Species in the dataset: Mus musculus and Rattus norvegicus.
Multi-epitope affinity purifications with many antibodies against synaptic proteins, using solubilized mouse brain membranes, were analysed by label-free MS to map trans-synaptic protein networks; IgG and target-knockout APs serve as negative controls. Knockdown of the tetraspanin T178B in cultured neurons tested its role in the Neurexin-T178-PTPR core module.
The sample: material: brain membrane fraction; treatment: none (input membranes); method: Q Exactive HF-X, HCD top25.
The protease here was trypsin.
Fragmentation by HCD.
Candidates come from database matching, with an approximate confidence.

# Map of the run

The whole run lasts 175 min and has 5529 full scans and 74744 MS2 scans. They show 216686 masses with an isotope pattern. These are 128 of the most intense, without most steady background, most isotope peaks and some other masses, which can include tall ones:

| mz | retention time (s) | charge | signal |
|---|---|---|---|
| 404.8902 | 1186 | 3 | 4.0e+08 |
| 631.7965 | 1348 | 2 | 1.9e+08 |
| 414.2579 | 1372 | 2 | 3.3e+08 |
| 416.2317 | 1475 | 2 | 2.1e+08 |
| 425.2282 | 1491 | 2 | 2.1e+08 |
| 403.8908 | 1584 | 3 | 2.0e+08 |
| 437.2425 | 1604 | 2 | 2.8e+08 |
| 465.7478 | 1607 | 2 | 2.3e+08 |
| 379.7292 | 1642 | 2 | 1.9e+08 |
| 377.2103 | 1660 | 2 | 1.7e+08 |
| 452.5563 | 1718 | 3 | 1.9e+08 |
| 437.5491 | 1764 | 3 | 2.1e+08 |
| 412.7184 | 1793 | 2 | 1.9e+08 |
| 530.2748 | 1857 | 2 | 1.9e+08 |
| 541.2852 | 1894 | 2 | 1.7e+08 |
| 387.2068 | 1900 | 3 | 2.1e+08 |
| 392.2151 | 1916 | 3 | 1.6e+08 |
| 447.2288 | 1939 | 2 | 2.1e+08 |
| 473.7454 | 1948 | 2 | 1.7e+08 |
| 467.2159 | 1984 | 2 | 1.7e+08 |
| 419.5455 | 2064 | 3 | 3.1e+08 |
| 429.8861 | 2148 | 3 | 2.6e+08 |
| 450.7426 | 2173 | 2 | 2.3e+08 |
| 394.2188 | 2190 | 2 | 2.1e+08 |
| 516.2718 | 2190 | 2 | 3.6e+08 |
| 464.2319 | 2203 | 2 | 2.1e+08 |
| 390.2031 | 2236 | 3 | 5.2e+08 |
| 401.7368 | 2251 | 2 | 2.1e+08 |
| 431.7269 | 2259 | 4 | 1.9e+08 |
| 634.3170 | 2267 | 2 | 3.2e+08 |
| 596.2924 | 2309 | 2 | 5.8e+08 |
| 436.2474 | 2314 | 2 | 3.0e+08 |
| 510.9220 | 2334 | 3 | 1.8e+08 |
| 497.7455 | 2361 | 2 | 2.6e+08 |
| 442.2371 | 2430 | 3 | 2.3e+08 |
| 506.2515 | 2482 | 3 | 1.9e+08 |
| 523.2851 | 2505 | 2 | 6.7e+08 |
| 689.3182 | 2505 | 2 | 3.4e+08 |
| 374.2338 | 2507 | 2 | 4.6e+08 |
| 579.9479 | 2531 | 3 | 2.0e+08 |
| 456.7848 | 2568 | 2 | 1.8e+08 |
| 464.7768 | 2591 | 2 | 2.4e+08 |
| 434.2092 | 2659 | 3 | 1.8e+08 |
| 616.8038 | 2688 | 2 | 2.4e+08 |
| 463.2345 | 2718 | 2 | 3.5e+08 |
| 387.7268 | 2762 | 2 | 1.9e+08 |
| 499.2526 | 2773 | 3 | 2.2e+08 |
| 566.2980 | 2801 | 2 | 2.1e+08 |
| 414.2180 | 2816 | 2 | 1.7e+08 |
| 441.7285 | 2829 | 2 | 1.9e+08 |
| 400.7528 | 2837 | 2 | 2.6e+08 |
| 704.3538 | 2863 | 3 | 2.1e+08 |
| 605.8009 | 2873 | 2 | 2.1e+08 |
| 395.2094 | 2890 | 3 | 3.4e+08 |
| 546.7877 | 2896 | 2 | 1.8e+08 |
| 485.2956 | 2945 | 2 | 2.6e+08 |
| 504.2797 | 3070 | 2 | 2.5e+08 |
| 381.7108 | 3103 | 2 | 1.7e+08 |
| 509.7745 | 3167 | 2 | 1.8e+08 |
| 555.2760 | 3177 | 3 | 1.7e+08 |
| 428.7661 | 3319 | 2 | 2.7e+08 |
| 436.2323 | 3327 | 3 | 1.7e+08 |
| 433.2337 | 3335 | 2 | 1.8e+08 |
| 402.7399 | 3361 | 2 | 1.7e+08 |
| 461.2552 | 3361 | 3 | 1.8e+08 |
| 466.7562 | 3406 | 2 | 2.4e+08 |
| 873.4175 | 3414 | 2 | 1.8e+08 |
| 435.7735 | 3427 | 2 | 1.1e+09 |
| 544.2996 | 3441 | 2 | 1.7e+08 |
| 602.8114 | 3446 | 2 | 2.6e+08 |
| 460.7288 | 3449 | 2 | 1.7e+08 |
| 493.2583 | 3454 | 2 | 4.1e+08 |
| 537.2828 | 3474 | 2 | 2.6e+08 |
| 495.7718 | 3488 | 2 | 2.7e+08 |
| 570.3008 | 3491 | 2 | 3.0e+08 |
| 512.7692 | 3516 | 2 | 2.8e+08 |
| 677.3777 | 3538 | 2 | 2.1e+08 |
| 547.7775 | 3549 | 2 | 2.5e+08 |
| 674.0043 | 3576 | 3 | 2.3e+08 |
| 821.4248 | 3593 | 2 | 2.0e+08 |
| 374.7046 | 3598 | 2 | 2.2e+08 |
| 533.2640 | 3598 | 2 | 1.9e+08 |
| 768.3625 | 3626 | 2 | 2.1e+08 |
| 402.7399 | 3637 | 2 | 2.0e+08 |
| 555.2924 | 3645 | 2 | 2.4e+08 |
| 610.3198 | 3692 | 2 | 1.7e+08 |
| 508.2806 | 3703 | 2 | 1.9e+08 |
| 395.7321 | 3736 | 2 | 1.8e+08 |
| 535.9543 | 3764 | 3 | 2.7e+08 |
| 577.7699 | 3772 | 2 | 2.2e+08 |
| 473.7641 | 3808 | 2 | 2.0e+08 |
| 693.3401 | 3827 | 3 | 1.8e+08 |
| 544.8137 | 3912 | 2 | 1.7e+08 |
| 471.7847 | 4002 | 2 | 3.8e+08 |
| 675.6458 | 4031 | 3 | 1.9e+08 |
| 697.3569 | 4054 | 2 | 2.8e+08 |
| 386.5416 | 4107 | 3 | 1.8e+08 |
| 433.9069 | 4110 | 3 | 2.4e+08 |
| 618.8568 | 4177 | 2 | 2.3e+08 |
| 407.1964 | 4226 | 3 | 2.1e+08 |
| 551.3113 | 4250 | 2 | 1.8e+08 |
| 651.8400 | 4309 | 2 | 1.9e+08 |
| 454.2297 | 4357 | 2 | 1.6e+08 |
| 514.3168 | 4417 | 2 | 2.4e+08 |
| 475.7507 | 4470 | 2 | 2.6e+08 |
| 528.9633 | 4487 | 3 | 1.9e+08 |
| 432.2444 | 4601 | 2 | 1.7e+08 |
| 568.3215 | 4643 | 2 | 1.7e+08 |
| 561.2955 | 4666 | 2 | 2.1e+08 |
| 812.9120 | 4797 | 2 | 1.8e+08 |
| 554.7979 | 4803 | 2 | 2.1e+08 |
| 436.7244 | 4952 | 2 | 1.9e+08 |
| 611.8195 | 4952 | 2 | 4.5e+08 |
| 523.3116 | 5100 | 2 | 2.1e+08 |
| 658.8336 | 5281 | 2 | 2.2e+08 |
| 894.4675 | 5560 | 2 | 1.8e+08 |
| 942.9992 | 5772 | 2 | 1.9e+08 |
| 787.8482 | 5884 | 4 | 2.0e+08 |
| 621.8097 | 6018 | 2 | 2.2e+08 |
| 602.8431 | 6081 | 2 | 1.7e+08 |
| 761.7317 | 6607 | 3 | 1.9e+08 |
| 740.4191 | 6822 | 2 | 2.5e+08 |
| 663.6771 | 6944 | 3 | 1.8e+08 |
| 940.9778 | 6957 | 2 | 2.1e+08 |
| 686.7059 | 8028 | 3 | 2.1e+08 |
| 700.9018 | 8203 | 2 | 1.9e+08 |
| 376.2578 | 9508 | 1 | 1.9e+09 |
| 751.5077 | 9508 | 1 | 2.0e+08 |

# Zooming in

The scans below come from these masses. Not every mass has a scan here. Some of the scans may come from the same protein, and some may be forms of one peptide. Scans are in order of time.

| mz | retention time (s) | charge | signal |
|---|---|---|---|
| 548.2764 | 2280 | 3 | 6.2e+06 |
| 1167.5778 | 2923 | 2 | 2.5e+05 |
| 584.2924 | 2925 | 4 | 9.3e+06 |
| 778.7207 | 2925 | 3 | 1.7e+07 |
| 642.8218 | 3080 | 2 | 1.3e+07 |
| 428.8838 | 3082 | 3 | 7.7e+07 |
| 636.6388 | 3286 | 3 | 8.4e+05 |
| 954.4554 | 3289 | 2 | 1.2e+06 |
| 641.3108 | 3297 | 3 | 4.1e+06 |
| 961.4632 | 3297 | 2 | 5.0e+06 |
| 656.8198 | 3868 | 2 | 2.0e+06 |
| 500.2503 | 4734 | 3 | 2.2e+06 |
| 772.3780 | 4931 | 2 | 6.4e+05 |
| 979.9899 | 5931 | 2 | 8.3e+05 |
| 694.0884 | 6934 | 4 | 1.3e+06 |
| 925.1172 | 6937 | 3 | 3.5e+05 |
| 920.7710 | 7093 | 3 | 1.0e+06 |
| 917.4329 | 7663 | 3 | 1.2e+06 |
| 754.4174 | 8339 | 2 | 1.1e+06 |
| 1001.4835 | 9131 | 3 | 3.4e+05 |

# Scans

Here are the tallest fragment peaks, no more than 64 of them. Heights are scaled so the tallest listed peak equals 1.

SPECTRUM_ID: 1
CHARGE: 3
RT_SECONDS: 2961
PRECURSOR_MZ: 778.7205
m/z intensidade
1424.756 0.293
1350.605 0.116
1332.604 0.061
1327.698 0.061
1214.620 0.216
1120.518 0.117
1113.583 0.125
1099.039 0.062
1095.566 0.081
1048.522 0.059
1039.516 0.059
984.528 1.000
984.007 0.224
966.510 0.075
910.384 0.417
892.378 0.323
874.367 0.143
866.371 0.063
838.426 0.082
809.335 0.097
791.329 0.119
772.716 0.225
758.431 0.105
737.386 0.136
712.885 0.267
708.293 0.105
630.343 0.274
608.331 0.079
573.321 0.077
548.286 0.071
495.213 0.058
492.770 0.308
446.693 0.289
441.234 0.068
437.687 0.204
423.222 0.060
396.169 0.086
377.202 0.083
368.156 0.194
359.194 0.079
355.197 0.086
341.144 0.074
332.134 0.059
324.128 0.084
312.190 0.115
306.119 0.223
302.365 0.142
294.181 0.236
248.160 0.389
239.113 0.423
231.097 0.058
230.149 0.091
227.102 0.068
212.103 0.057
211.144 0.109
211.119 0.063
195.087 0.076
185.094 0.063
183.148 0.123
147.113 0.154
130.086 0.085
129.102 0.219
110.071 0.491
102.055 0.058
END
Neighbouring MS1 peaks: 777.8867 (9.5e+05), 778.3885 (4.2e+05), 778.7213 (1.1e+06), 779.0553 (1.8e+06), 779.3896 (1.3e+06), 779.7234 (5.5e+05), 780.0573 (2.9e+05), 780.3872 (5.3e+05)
Peak assignments:
102.055: immonium E
110.071: immonium H
129.102: y1-H2O
130.086: y1-NH3
147.113: y1
183.148: int. PL-CO
211.119: a2
211.144: int. PL
212.103: int. PN
227.102: int. EP
230.149: y2-H2O
231.097: int. TE
239.113: b2
248.160: y2
294.181: int. TPL-H2O
312.190: int. TPL
341.144: int. EPN
355.197: int. PEK
359.194: y3-H2O
368.156: b3
377.202: y3
396.169: b7-H2O++
441.234: int. PLTE
446.693: b8-H2O++
492.770: y9++
495.213: b9-H2O++
548.286: y10-H2O++
573.321: y5
608.331: int. PEKGPV
630.343: y6
708.293: b6
712.885: y13++
758.431: y7
772.716: precursor-H2O+++
791.329: b7-H2O
809.335: b7
892.378: b8-H2O
910.384: b8
966.510: y9-H2O
984.007: y18++
984.528: y9
1039.516: y19-H2O++
1048.522: y19++
1095.566: y10-H2O
1099.039: y20++
1113.583: y10
1120.518: b10
1214.620: y11
1327.698: y12
1332.604: b12-H2O
1350.605: b12
1424.756: y13
Candidate: HTEPNETTPLTEPEKGPVETK (99%)
Source protein: a variant or close relative of Neural cell adhesion molecule 1 (Ncam1, P13595)

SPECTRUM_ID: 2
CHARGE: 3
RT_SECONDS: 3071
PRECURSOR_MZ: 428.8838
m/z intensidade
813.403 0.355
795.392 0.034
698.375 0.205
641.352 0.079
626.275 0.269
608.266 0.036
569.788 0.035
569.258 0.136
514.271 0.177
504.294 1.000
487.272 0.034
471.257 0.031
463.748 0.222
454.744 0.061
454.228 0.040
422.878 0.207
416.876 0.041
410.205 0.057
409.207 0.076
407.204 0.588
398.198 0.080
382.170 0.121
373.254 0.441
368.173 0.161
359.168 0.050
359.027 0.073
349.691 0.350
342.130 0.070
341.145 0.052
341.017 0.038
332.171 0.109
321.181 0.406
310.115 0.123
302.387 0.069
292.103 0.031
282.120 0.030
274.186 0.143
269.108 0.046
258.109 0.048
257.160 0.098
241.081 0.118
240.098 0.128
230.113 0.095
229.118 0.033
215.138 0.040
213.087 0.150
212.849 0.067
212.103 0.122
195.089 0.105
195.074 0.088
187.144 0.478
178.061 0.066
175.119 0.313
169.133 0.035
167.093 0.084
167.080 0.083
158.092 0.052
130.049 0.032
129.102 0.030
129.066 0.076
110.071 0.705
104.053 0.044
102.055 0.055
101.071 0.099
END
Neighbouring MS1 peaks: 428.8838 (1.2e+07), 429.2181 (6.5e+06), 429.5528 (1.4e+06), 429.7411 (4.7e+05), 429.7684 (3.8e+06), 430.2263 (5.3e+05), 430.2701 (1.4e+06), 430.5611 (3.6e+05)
Peak assignments:
101.071: a1
102.055: immonium E
104.053: immonium M
110.071: immonium H
158.092: y1-NH3
167.093: int. GH-CO
175.119: y1
187.144: int. TL-CO
195.089: int. GH
215.138: int. TL
229.118: int. LD
230.113: a2
240.098: b2-H2O
241.081: b2-NH3
257.160: y2-NH3
258.109: b2
269.108: int. HM
274.186: y2
310.115: int. DGH
321.181: y5++
341.145: b3-H2O
342.130: b3-NH3
349.691: y6++
368.173: int. HMV
373.254: y3
382.170: b7-H2O++
398.198: y7-H2O++
407.204: y7++
422.878: precursor-H2O+++
454.228: b4-H2O
454.744: y8-H2O++
463.748: y8++
487.272: y4-NH3
504.294: y4
514.271: y9++
569.258: b5-H2O
569.788: y10-H2O++
626.275: b6-H2O
641.352: y5
698.375: y6
795.392: y7-H2O
813.403: y7
Candidate: QETLDGHMVVR (99%)
Source protein: a variant or close relative of Neural cell adhesion molecule 1 (Ncam1, P13595)

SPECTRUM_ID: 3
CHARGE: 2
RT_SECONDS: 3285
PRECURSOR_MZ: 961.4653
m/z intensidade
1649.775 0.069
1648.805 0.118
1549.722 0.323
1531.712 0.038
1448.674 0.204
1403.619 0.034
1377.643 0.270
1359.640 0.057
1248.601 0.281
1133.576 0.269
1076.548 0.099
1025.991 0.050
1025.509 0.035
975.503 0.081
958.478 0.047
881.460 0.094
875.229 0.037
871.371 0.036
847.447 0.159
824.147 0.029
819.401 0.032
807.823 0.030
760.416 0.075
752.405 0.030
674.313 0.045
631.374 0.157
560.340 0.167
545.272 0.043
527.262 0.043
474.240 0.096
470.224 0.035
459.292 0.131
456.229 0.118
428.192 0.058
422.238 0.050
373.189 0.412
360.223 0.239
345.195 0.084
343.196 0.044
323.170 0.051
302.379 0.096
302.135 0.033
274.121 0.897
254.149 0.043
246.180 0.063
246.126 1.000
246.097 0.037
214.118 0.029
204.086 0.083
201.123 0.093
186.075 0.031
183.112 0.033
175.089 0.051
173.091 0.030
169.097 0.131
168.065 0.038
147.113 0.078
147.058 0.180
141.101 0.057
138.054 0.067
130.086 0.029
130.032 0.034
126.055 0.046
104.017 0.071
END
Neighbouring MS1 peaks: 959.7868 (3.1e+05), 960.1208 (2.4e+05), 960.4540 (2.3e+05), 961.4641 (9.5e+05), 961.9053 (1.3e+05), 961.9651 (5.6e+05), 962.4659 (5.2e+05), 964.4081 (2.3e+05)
Peak assignments:
130.086: y1-NH3
147.058: a1
147.113: y1
173.091: int. TA
183.112: int. VT-H2O
201.123: int. VT
214.118: int. VN
246.126: a2
246.180: y2
274.121: b2
302.135: int. TAE
343.196: y3-NH3
345.195: a3
360.223: y3
373.189: b3
456.229: b4-H2O
459.292: y4
474.240: b4
527.262: b5-H2O
545.272: b5
560.340: y5
631.374: y6
674.313: b6
760.416: y7
847.447: y8
958.478: y9-NH3
975.503: y9
1076.548: y10
1133.576: y11
1248.601: y12
1359.640: y13-H2O
1377.643: y13
1448.674: y14
1531.712: y15-H2O
1549.722: y15
1648.805: y16
Candidate: C[+71.0371]VVTAEDGTQSEATVNVK (70%)
Source protein: Neural cell adhesion molecule 1 (Ncam1, P13595), if the peptide is right

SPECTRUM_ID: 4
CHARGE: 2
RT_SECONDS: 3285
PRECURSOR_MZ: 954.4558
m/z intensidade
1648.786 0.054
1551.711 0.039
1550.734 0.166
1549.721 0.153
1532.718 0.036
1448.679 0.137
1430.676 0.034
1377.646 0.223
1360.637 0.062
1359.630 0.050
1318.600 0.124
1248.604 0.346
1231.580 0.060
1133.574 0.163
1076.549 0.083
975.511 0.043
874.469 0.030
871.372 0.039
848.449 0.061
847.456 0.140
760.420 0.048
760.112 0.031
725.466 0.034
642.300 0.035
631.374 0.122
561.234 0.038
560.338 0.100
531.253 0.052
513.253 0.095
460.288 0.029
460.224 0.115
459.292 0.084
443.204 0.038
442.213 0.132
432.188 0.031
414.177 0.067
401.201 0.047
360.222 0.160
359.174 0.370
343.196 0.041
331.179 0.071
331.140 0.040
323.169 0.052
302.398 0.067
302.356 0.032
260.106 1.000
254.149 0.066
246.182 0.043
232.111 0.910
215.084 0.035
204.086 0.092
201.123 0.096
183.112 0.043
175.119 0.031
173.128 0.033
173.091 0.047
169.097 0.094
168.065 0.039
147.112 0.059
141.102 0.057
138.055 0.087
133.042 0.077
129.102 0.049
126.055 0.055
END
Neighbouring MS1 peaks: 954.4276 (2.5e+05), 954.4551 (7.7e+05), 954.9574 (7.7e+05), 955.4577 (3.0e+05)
Peak assignments:
129.102: y1-H2O
133.042: a1
147.112: y1
173.091: int. TA
173.128: int. VT-CO
183.112: int. VT-H2O
201.123: int. VT
232.111: a2
246.182: y2
260.106: b2
331.179: a3
343.196: y3-NH3
359.174: b3
360.222: y3
401.201: int. VTAE
442.213: b4-H2O
459.292: y4
460.224: b4
460.288: y4 13C
513.253: b5-H2O
531.253: b5
560.338: y5
631.374: y6
642.300: b6-H2O
760.420: y7
847.456: y8
848.449: y8 13C
975.511: y9
1076.549: y10
1133.574: y11
1231.580: y12-NH3
1248.604: y12
1359.630: y13-H2O
1360.637: y13-NH3
1377.646: y13
1430.676: y14-H2O
1448.679: y14
1532.718: y15-NH3
1549.721: y15
1550.734: y15 13C
1551.711: y15 13C2
1648.786: y16
Candidate: C[+57.0215]VVTAEDGTQSEATVNVK (99%)
Source protein: Neural cell adhesion molecule 1 (Ncam1, P13595)

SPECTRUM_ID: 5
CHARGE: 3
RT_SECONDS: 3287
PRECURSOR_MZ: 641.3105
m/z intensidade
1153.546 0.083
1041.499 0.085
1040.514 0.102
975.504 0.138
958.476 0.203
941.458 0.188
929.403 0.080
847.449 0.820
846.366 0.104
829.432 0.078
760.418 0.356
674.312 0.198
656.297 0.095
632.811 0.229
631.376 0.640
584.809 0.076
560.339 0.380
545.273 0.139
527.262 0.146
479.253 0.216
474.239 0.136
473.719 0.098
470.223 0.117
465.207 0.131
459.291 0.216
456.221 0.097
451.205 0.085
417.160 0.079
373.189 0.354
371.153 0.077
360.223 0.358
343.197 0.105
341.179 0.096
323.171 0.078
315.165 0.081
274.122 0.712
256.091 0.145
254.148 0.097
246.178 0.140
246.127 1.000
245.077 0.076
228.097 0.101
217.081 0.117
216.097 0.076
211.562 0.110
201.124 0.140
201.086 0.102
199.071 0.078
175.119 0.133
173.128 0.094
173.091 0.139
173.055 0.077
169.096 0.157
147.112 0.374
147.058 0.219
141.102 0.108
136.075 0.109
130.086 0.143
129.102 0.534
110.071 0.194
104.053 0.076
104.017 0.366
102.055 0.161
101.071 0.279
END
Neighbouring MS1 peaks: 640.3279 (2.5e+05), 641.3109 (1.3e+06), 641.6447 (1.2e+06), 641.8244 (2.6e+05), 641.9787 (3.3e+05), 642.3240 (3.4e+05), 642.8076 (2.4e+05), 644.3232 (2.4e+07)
Relative to scan 4, this peptide measures about 14.01 Da heavier. The peaks in common include scan 4's y2, y3, y4, y5, y6, y7, y8 and y9. Moved by the same mass: that scan's b2 to 274.122, b3 to 373.189, b4 to 474.239, b5 to 545.273.
Peak assignments:
101.071: immonium Q
102.055: immonium E
129.102: y1-H2O
130.086: y1-NH3
147.058: a1
147.112: y1
173.055: int. DG
173.091: int. TA
173.128: int. VT-CO
199.071: int. SE-H2O
201.086: int. AE
201.124: int. VT
216.097: int. QS
217.081: int. SE
245.077: int. ED
246.127: a2
246.178: y2
274.122: b2
315.165: int. TVN
343.197: y3-NH3
360.223: y3
373.189: b3
417.160: int. TAED
456.221: b4-H2O
459.291: y4
474.239: b4
479.253: y9-H2O++
527.262: b5-H2O
545.273: b5
560.339: y5
631.376: y6
674.312: b6
760.418: y7
829.432: y8-H2O
846.366: b8
847.449: y8
929.403: b9-H2O
958.476: y9-NH3
975.504: y9
Candidate: C[+71.0371]VVTAEDGTQSEATVNVK (75%)
Source protein: Neural cell adhesion molecule 1 (Ncam1, P13595), if the peptide is right

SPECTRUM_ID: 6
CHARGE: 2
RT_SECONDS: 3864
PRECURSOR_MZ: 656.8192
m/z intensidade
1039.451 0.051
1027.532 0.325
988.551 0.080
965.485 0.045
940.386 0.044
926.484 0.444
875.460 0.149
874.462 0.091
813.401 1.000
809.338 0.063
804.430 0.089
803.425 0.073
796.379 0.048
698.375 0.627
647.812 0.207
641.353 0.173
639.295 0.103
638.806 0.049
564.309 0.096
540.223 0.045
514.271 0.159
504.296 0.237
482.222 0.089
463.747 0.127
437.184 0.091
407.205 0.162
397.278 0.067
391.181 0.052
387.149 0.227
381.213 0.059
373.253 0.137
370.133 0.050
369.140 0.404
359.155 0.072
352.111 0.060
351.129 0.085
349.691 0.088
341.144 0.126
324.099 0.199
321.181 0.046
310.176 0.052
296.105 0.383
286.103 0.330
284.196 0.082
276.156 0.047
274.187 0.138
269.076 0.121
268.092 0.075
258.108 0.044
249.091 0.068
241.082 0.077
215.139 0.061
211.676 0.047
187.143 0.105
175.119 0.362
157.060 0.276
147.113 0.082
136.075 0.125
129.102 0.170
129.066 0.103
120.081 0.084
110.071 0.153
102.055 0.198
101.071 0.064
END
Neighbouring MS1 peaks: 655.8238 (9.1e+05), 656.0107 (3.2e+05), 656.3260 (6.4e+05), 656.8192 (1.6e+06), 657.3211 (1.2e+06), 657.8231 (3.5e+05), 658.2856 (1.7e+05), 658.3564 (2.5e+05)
Against scan 2, this peptide measures about 27.99 Da heavier. The peaks in common include that scan's y5, y5++, y6, y6++, y7, y7++, y8++ and y9++. Shifted by that mass: that scan's b2 to 286.103.
Peak assignments:
101.071: immonium Q
102.055: immonium E
110.071: immonium H
129.066: a1
157.060: b1
175.119: y1
187.143: int. TL-CO
215.139: int. TL
258.108: a2
268.092: b2-H2O
269.076: b2-NH3
274.187: y2
286.103: b2
321.181: y5++
349.691: y6++
359.155: a3
369.140: b3-H2O
373.253: y3
387.149: b3
407.205: y7++
463.747: y8++
482.222: b4-H2O
504.296: y4
514.271: y9++
641.353: y5
647.812: precursor-H2O++
698.375: y6
796.379: y7-NH3
809.338: b7
813.401: y7
926.484: y8
940.386: b8
1027.532: y9
1039.451: b9
Candidate: [+27.9949]-QETLDGHMVVR (90%)
Source protein: a variant or close relative of Neural cell adhesion molecule 1 (Ncam1, P13595)

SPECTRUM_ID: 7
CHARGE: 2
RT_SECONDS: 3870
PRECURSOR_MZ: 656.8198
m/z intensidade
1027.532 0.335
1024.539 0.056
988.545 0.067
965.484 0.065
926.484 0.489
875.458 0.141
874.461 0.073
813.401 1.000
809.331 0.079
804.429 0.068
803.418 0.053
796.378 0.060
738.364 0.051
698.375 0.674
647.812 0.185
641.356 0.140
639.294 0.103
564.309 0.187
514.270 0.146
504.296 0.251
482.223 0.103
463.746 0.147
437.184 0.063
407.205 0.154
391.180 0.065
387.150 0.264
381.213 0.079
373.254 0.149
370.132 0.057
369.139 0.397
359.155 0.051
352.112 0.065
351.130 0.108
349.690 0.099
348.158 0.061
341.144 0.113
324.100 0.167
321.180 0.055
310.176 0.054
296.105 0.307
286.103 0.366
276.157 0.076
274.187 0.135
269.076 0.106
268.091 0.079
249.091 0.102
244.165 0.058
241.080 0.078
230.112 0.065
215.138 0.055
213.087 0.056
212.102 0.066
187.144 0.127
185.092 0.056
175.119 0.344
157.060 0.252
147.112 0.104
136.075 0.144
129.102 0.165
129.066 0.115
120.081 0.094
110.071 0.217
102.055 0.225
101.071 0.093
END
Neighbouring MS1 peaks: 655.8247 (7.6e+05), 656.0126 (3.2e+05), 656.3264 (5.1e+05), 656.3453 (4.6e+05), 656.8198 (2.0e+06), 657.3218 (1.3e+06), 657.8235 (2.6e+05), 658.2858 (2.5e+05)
Same precursor as scan 6 and at about the same time. The peaks in common include that scan's y6, y6++, y7, y7++, y8, y8++, y9 and y9++.
Peak assignments:
101.071: immonium Q
102.055: immonium E
110.071: immonium H
129.066: a1
157.060: b1
175.119: y1
187.144: int. TL-CO
215.138: int. TL
268.091: b2-H2O
269.076: b2-NH3
274.187: y2
286.103: b2
321.180: y5++
349.690: y6++
359.155: a3
369.139: b3-H2O
373.254: y3
387.150: b3
407.205: y7++
463.746: y8++
482.223: b4-H2O
504.296: y4
514.270: y9++
641.356: y5
647.812: precursor-H2O++
698.375: y6
796.378: y7-NH3
813.401: y7
926.484: y8
1027.532: y9
Candidate: [+27.9949]-QETLDGHMVVR (90%)
Source protein: a variant or close relative of Neural cell adhesion molecule 1 (Ncam1, P13595)

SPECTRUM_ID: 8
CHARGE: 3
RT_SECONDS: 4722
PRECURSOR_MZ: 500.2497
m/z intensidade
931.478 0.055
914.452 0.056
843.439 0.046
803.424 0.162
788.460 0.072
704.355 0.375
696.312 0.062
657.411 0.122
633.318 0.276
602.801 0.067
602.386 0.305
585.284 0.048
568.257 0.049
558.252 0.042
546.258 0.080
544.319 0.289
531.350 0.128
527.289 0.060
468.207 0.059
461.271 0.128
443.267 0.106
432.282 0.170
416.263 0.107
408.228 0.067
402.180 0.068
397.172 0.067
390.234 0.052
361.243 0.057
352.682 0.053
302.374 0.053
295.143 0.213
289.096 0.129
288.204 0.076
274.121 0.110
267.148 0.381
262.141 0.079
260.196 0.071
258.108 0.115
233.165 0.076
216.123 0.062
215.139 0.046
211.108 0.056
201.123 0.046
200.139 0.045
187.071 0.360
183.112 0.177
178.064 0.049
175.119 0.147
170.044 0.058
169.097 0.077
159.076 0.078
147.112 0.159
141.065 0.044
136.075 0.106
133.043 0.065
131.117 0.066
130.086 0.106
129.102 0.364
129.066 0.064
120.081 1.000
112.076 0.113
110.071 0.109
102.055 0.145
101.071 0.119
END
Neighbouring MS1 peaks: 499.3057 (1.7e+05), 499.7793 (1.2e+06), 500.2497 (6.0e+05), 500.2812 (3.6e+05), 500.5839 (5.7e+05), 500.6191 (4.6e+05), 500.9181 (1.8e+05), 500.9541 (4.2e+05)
Peak assignments:
101.071: immonium Q
120.081: immonium F
129.066: int. AG
129.102: y1-H2O
130.086: y1-NH3
133.043: immonium C(cam)
147.112: y1
159.076: int. DA-CO
187.071: int. DA
200.139: int. AK
262.141: y2
267.148: a2
274.121: int. LC[+57.0215]
289.096: int. C[+57.0215]Q
295.143: b2
352.682: y7++
390.234: y3
402.180: int. LC[+57.0215]Q
408.228: b3
443.267: y4-H2O
461.271: y4
546.258: y10++
568.257: b4
602.801: y11++
633.318: y6
696.312: b5
704.355: y7
803.424: y8
914.452: y9-NH3
931.478: y9
Candidate: FFLC[+57.0215]QVAGDAKDK (99%)
Source protein: Neural cell adhesion molecule 1 (Ncam1, P13595)

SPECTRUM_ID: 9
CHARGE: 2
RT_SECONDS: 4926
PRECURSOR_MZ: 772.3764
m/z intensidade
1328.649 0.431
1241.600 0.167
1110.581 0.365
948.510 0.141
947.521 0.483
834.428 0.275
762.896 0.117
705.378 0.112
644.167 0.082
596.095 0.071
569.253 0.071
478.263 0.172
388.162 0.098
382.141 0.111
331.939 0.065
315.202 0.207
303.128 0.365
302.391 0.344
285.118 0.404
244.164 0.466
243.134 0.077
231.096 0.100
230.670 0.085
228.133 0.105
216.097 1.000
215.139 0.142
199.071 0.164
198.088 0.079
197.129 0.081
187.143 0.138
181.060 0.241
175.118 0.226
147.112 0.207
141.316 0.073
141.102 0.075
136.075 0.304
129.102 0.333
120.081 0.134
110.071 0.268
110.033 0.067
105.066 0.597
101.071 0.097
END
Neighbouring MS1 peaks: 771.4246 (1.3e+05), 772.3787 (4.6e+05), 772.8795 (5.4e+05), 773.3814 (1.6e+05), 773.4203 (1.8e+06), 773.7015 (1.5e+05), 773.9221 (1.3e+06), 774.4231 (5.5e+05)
Peak assignments:
101.071: immonium Q
129.102: y1-H2O
136.075: immonium Y
147.112: y1
198.088: b2-H2O
199.071: b2-NH3
215.139: int. LE-CO
216.097: b2
228.133: int. VQ
243.134: int. LE
244.164: y2
285.118: b3-H2O
303.128: b3
315.202: y3
382.141: int. SMY
478.263: y4
705.378: y6
834.428: y7
947.521: y8
948.510: y8 13C
1110.581: y9
1241.600: y10
1328.649: y11
Candidate: SQSMYLEVQYAPK (99%)
Source protein: a variant or close relative of Neural cell adhesion molecule 1 (Ncam1, P13595)

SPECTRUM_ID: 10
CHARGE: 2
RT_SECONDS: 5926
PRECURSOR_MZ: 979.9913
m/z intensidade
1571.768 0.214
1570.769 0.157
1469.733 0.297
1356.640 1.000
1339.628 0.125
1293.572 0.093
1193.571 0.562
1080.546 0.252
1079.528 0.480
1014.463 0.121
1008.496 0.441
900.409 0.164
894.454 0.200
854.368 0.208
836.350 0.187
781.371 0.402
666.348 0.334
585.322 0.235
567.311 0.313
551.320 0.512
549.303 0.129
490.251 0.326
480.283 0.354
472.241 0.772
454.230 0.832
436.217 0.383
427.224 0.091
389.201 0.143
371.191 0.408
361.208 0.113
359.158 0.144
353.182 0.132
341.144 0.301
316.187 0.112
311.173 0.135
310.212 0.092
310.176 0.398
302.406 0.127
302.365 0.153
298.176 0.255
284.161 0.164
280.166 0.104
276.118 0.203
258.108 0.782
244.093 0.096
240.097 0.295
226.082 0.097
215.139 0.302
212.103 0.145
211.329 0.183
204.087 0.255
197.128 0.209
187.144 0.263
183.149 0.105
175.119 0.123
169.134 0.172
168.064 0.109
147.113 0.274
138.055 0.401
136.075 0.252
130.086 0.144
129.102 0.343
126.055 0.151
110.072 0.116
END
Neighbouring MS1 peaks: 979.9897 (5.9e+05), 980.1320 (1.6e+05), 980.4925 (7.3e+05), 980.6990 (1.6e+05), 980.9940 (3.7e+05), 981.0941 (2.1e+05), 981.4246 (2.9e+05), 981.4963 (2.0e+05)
Peak assignments:
129.102: y1-H2O
130.086: y1-NH3
136.075: immonium Y
147.113: y1
187.144: int. TL-CO
197.128: int. TL-H2O
215.139: int. TL
244.093: int. DAG
258.108: b3-H2O
276.118: b3
298.176: int. TLT-H2O
310.176: y2
316.187: int. TLT
361.208: a4
371.191: b4-H2O
389.201: b4
472.241: b5-H2O
480.283: y4
490.251: b5
551.320: y5
585.322: b6-H2O
666.348: y6
781.371: y7
894.454: y8
1008.496: y9
1079.528: y10
1080.546: y10 13C
1193.571: y11
1339.628: y12-NH3
1356.640: y12
1469.733: y13
1570.769: y14
1571.768: y14 13C
Candidate: SSTLTIYNANIDDAGIYK (99%)
Source protein: Neural cell adhesion molecule 1 (Ncam1, P13595)

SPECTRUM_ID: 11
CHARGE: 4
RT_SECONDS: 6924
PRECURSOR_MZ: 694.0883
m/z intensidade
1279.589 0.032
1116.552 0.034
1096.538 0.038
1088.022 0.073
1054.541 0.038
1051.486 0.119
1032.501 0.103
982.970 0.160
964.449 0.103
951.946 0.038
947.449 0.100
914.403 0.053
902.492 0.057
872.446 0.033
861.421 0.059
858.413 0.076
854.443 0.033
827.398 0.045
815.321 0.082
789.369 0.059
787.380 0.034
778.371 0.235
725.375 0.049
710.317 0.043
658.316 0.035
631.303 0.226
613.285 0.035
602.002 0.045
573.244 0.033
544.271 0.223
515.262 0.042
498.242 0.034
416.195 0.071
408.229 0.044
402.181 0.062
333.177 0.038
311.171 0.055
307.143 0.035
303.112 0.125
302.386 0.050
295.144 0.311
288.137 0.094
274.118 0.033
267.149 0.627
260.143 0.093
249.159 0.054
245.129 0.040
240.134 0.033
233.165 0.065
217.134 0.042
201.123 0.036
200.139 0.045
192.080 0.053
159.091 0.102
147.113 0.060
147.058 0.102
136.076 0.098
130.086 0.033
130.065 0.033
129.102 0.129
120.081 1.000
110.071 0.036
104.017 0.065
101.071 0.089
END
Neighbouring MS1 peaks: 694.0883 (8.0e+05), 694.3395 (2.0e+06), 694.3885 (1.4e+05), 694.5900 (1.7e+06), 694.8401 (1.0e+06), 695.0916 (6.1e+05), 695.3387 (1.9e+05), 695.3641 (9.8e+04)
Relative to scan 8, the neutral mass is about 1274.60 Da heavier. The peaks in common include that scan's b2, b3 and y1.
Peak assignments:
101.071: immonium Q
120.081: immonium F
129.102: y1-H2O
130.065: y2-NH3++
130.086: y1-NH3
147.113: y1
159.091: immonium W
200.139: int. AK
201.123: int. IS
260.143: int. LC[+71.0371]-CO
267.149: a2
274.118: int. SW
288.137: int. LC[+71.0371]
295.144: b2
303.112: int. C[+71.0371]Q
333.177: y3
402.181: int. C[+71.0371]QV
408.229: b3
416.195: int. LC[+71.0371]Q
515.262: int. LC[+71.0371]QV
544.271: y5
613.285: y6-H2O
631.303: y6
778.371: y7
789.369: y21+++
861.421: y15++
947.449: y17++
964.449: y8
982.970: y18++
1032.501: y19++
1051.486: y9
1088.022: y20-NH3++
1096.538: y20++
1279.589: y11
Candidate: FFLC[+71.0371]QVAGDAKDKDISWFSPNGEK (90%)
Source protein: Neural cell adhesion molecule 1 (Ncam1, P13595)

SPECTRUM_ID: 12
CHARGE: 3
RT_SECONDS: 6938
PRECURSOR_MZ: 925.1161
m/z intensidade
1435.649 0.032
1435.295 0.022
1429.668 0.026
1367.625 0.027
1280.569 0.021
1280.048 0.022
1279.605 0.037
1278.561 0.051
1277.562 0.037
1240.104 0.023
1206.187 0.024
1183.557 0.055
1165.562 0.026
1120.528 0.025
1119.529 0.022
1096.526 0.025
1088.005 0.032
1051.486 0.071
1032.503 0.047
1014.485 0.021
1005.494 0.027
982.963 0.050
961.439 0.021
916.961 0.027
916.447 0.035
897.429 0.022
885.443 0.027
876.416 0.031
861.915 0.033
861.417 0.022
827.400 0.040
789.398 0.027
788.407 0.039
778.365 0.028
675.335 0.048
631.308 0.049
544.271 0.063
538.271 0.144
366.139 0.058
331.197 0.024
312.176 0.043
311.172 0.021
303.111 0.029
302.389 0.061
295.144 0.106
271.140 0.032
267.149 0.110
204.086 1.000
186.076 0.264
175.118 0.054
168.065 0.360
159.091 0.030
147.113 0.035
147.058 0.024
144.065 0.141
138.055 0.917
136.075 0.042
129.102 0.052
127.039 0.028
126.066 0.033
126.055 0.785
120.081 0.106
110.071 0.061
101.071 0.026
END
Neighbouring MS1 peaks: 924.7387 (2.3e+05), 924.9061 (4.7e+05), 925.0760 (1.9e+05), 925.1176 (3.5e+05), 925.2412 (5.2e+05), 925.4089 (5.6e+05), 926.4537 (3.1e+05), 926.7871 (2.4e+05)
The same neutral mass as scan 11, in a different charge state and at about the same time. The peaks in common include scan 11's y6, y7, y9, y11, y15++, y18++, y19++ and y20++.
Peak assignments:
101.071: immonium Q
120.081: immonium F
129.102: y1-H2O
147.113: y1
159.091: immonium W
267.149: a2
295.144: b2
544.271: y5
631.308: y6
675.335: b12-NH3++
778.365: y7
861.417: y15++
861.915: b15++
982.963: y18++
1032.503: y19++
1051.486: y9
1088.005: y20-NH3++
1096.526: y20++
1183.557: y21++
1240.104: y22++
1279.605: y11
Candidate: FFLC[+71.0371]QVAGDAKDKDISWFSPNGEK (90%)
Source protein: Neural cell adhesion molecule 1 (Ncam1, P13595)

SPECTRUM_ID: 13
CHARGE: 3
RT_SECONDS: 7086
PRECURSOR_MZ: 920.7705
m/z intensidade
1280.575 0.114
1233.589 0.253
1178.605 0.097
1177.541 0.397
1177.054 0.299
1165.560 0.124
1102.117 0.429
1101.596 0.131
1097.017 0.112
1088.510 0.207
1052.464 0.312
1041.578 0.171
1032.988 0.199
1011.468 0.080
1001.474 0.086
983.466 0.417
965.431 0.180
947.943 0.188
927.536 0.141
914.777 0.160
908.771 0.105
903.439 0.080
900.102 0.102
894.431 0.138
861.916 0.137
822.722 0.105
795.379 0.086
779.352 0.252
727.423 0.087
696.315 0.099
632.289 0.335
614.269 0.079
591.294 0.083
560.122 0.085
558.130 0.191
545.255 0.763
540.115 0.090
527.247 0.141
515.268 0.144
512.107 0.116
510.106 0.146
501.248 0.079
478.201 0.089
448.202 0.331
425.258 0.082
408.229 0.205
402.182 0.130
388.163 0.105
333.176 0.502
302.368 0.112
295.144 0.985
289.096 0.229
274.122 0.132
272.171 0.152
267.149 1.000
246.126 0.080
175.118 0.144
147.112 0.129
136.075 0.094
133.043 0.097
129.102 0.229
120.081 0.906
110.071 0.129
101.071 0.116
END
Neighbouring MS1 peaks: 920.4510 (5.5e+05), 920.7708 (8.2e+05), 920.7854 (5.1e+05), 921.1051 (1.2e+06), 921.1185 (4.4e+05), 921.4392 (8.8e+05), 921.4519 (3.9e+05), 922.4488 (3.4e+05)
Relative to scan 11, the neutral mass is about 13.03 Da lighter. The peaks in common include that scan's b2, b3, y1 and y3.
Peak assignments:
101.071: immonium Q
120.081: immonium F
129.102: y1-H2O
133.043: immonium C(cam)
147.112: y1
246.126: int. LC[+57.0215]-CO
267.149: a2
274.122: int. LC[+57.0215]
289.096: int. C[+57.0215]Q
295.144: b2
333.176: y3
388.163: int. C[+57.0215]QV
402.182: int. LC[+57.0215]Q
408.229: b3
448.202: y4
501.248: int. LC[+57.0215]QV
527.247: y5-H2O
545.255: y5
614.269: y6-H2O
632.289: y6
696.315: b5
779.352: y7
795.379: b6
822.722: y22+++
861.916: y15++
914.777: precursor-H2O+++
947.943: y17++
965.431: y8
983.466: y18++
1032.988: y19++
1052.464: y9
1088.510: y20-NH3++
1097.017: y20++
1165.560: y10
1177.054: y21++
1177.541: y21++ 13C
1233.589: y22++
1280.575: y11
Candidate: FFLC[+57.0215]QVAGDAKDKDISWFSPN[+0.9840]GEK (99%)
Source protein: Neural cell adhesion molecule 1 (Ncam1, P13595)

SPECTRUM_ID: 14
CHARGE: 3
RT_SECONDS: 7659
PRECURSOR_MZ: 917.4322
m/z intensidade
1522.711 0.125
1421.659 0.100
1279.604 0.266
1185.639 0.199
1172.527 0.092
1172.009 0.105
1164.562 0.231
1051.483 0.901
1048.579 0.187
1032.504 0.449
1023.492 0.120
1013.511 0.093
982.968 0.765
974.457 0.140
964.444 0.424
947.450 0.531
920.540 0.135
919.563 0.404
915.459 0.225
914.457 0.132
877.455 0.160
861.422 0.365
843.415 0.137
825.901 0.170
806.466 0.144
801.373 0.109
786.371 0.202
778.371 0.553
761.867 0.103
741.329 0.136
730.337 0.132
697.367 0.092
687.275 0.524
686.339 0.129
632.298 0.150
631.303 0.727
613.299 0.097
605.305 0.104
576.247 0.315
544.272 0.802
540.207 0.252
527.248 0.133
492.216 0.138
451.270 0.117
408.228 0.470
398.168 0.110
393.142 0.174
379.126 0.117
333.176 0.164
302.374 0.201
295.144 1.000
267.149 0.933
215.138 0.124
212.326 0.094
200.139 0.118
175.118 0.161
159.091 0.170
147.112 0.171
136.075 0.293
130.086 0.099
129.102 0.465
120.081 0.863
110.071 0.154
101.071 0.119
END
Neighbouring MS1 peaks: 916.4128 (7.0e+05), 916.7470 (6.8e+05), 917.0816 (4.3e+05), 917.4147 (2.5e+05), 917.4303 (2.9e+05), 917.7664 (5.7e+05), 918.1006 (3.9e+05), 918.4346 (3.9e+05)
Against scan 13, the neutral mass is about 10.01 Da lighter. Shared peaks include that scan's b2, b3, y1 and y3.
Peak assignments:
101.071: immonium Q
120.081: immonium F
129.102: y1-H2O
130.086: y1-NH3
147.112: y1
159.091: immonium W
200.139: int. AK
267.149: a2
295.144: b2
333.176: y3
379.126: int. C[+47.9847]QV
393.142: int. LC[+47.9847]Q
398.168: int. PNGE
408.228: b3
492.216: int. LC[+47.9847]QV
527.248: y5-NH3
540.207: int. FLC[+47.9847]Q
544.272: y5
613.299: y6-H2O
631.303: y6
632.298: y6 13C
687.275: b5
761.867: y13++
778.371: y7
825.901: y14++
861.422: y15++
947.450: y17++
964.444: y8
974.457: y18-NH3++
982.968: y18++
1023.492: y19-H2O++
1032.504: y19++
1051.483: y9
1164.562: y10
1279.604: y11
1522.711: y13
Candidate: FFLC[+47.9847]QVAGDAKDKDISWFSPNGEK (90%)
Source protein: Neural cell adhesion molecule 1 (Ncam1, P13595)

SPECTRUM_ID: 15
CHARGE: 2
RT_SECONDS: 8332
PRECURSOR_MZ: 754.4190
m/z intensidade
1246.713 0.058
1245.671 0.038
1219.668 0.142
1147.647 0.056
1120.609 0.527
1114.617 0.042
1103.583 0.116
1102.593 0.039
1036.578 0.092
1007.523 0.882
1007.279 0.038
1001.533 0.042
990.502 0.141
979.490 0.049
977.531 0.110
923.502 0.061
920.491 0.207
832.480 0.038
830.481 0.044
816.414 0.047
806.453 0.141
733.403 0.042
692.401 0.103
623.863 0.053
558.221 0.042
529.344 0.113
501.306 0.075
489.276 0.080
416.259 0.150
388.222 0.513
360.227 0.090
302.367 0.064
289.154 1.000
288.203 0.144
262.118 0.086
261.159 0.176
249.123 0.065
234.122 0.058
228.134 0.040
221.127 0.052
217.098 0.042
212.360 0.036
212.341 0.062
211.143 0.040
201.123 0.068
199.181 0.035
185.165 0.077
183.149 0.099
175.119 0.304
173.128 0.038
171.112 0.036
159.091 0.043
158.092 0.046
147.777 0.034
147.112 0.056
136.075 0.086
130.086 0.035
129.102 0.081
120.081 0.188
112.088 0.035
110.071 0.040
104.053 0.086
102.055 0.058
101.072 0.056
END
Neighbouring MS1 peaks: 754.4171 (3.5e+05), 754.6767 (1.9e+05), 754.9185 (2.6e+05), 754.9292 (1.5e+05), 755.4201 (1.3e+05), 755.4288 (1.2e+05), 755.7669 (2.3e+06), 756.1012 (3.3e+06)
Peak assignments:
101.072: immonium Q
112.088: immonium R-NH3
120.081: immonium F
136.075: immonium Y
158.092: y1-NH3
173.128: int. LS-CO
175.119: y1
201.123: int. LS
261.159: a2
288.203: y2
289.154: b2
360.227: a3
388.222: b3
416.259: y3
501.306: b4
529.344: y4
692.401: y5
806.453: y6
816.414: b7
920.491: y7
979.490: b8
990.502: y8-NH3
1007.523: y8
1102.593: y9-H2O
1103.583: y9-NH3
1120.609: y9
1219.668: y10
Candidate: [+27.9949]-FIVLSNNYLQIR (85%)
Source protein: Neural cell adhesion molecule 1 (Ncam1, P13595)

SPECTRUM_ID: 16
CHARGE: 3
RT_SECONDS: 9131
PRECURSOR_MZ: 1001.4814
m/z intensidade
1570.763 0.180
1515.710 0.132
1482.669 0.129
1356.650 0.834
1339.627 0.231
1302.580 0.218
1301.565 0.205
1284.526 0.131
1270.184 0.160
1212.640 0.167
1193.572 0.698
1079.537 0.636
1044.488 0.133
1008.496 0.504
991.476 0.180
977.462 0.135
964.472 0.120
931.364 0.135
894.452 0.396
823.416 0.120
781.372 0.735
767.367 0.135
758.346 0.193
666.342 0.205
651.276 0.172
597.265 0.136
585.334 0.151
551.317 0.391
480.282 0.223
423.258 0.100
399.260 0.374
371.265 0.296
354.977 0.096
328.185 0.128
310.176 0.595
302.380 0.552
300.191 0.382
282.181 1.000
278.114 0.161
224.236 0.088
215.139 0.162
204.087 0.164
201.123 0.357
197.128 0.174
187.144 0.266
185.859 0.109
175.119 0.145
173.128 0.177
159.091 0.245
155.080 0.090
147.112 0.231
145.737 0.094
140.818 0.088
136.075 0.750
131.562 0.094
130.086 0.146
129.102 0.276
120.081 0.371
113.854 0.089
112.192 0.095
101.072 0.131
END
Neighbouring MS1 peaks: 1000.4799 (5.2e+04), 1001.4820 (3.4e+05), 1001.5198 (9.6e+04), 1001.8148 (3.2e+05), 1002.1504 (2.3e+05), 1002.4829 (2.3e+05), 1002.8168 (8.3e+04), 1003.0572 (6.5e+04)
Against scan 10, the neutral mass is about 1043.45 Da heavier. Shared peaks include scan 10's y6, y7, y8, y9, y10, y11, y12 and y14.
Peak assignments:
129.102: y1-H2O
130.086: y1-NH3
136.075: immonium Y
147.112: y1
159.091: immonium W
173.128: a2
187.144: int. TL-CO
197.128: int. TL-H2O
201.123: b2
215.139: int. TL
278.114: int. YN
282.181: b3-H2O
300.191: b3
310.176: y2
371.265: a4
399.260: b4
423.258: y3
480.282: y4
551.317: y5
585.334: b5
666.342: y6
781.372: y7
894.452: y8
991.476: y9-NH3
1008.496: y9
1079.537: y10
1193.572: y11
1301.565: b12-H2O
1302.580: y23++
1339.627: y12-NH3
1356.650: y12
1515.710: b14-H2O
1570.763: y14
Candidate: ISVVWNDDDSSTLTIYNANIDDAGIYK (99%)
Source protein: Neural cell adhesion molecule 1 (Ncam1, P13595)

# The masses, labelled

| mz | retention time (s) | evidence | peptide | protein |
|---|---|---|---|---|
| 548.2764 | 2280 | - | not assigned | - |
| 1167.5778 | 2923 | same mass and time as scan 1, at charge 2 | HTEPNETTPLTEPEKGPVETK | a variant or close relative of Ncam1 |
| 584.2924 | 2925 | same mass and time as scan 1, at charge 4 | HTEPNETTPLTEPEKGPVETK | a variant or close relative of Ncam1 |
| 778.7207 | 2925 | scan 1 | HTEPNETTPLTEPEKGPVETK | a variant or close relative of Ncam1 |
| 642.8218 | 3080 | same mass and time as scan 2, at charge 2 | QETLDGHMVVR | a variant or close relative of Ncam1 |
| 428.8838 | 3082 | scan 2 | QETLDGHMVVR | a variant or close relative of Ncam1 |
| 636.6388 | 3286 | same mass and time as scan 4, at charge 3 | C[+57.0215]VVTAEDGTQSEATVNVK | Ncam1 |
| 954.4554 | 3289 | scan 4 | C[+57.0215]VVTAEDGTQSEATVNVK | Ncam1 |
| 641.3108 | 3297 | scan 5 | C[+71.0371]VVTAEDGTQSEATVNVK (uncertain) | Ncam1, if the peptide is right |
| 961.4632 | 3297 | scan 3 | C[+71.0371]VVTAEDGTQSEATVNVK (uncertain) | Ncam1, if the peptide is right |
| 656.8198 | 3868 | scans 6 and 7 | [+27.9949]-QETLDGHMVVR | a variant or close relative of Ncam1 |
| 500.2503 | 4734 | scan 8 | FFLC[+57.0215]QVAGDAKDK | Ncam1 |
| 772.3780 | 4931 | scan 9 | SQSMYLEVQYAPK | a variant or close relative of Ncam1 |
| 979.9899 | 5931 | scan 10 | SSTLTIYNANIDDAGIYK | Ncam1 |
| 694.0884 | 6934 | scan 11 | FFLC[+71.0371]QVAGDAKDKDISWFSPNGEK | Ncam1 |
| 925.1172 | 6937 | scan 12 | FFLC[+71.0371]QVAGDAKDKDISWFSPNGEK | Ncam1 |
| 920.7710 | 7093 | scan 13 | FFLC[+57.0215]QVAGDAKDKDISWFSPN[+0.9840]GEK | Ncam1 |
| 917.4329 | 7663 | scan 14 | FFLC[+47.9847]QVAGDAKDKDISWFSPNGEK | Ncam1 |
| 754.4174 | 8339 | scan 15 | [+27.9949]-FIVLSNNYLQIR | Ncam1 |
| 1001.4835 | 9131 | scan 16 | ISVVWNDDDSSTLTIYNANIDDAGIYK | Ncam1 |

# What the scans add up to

- Scans 1, 2, 4, 6, 7, 8, 9, 10, 11, 12, 13, 14, 15 and 16: 9 peptides of Neural cell adhesion molecule 1 (Ncam1, P13595) or of its close relatives. Scans 3 and 5 may belong here too.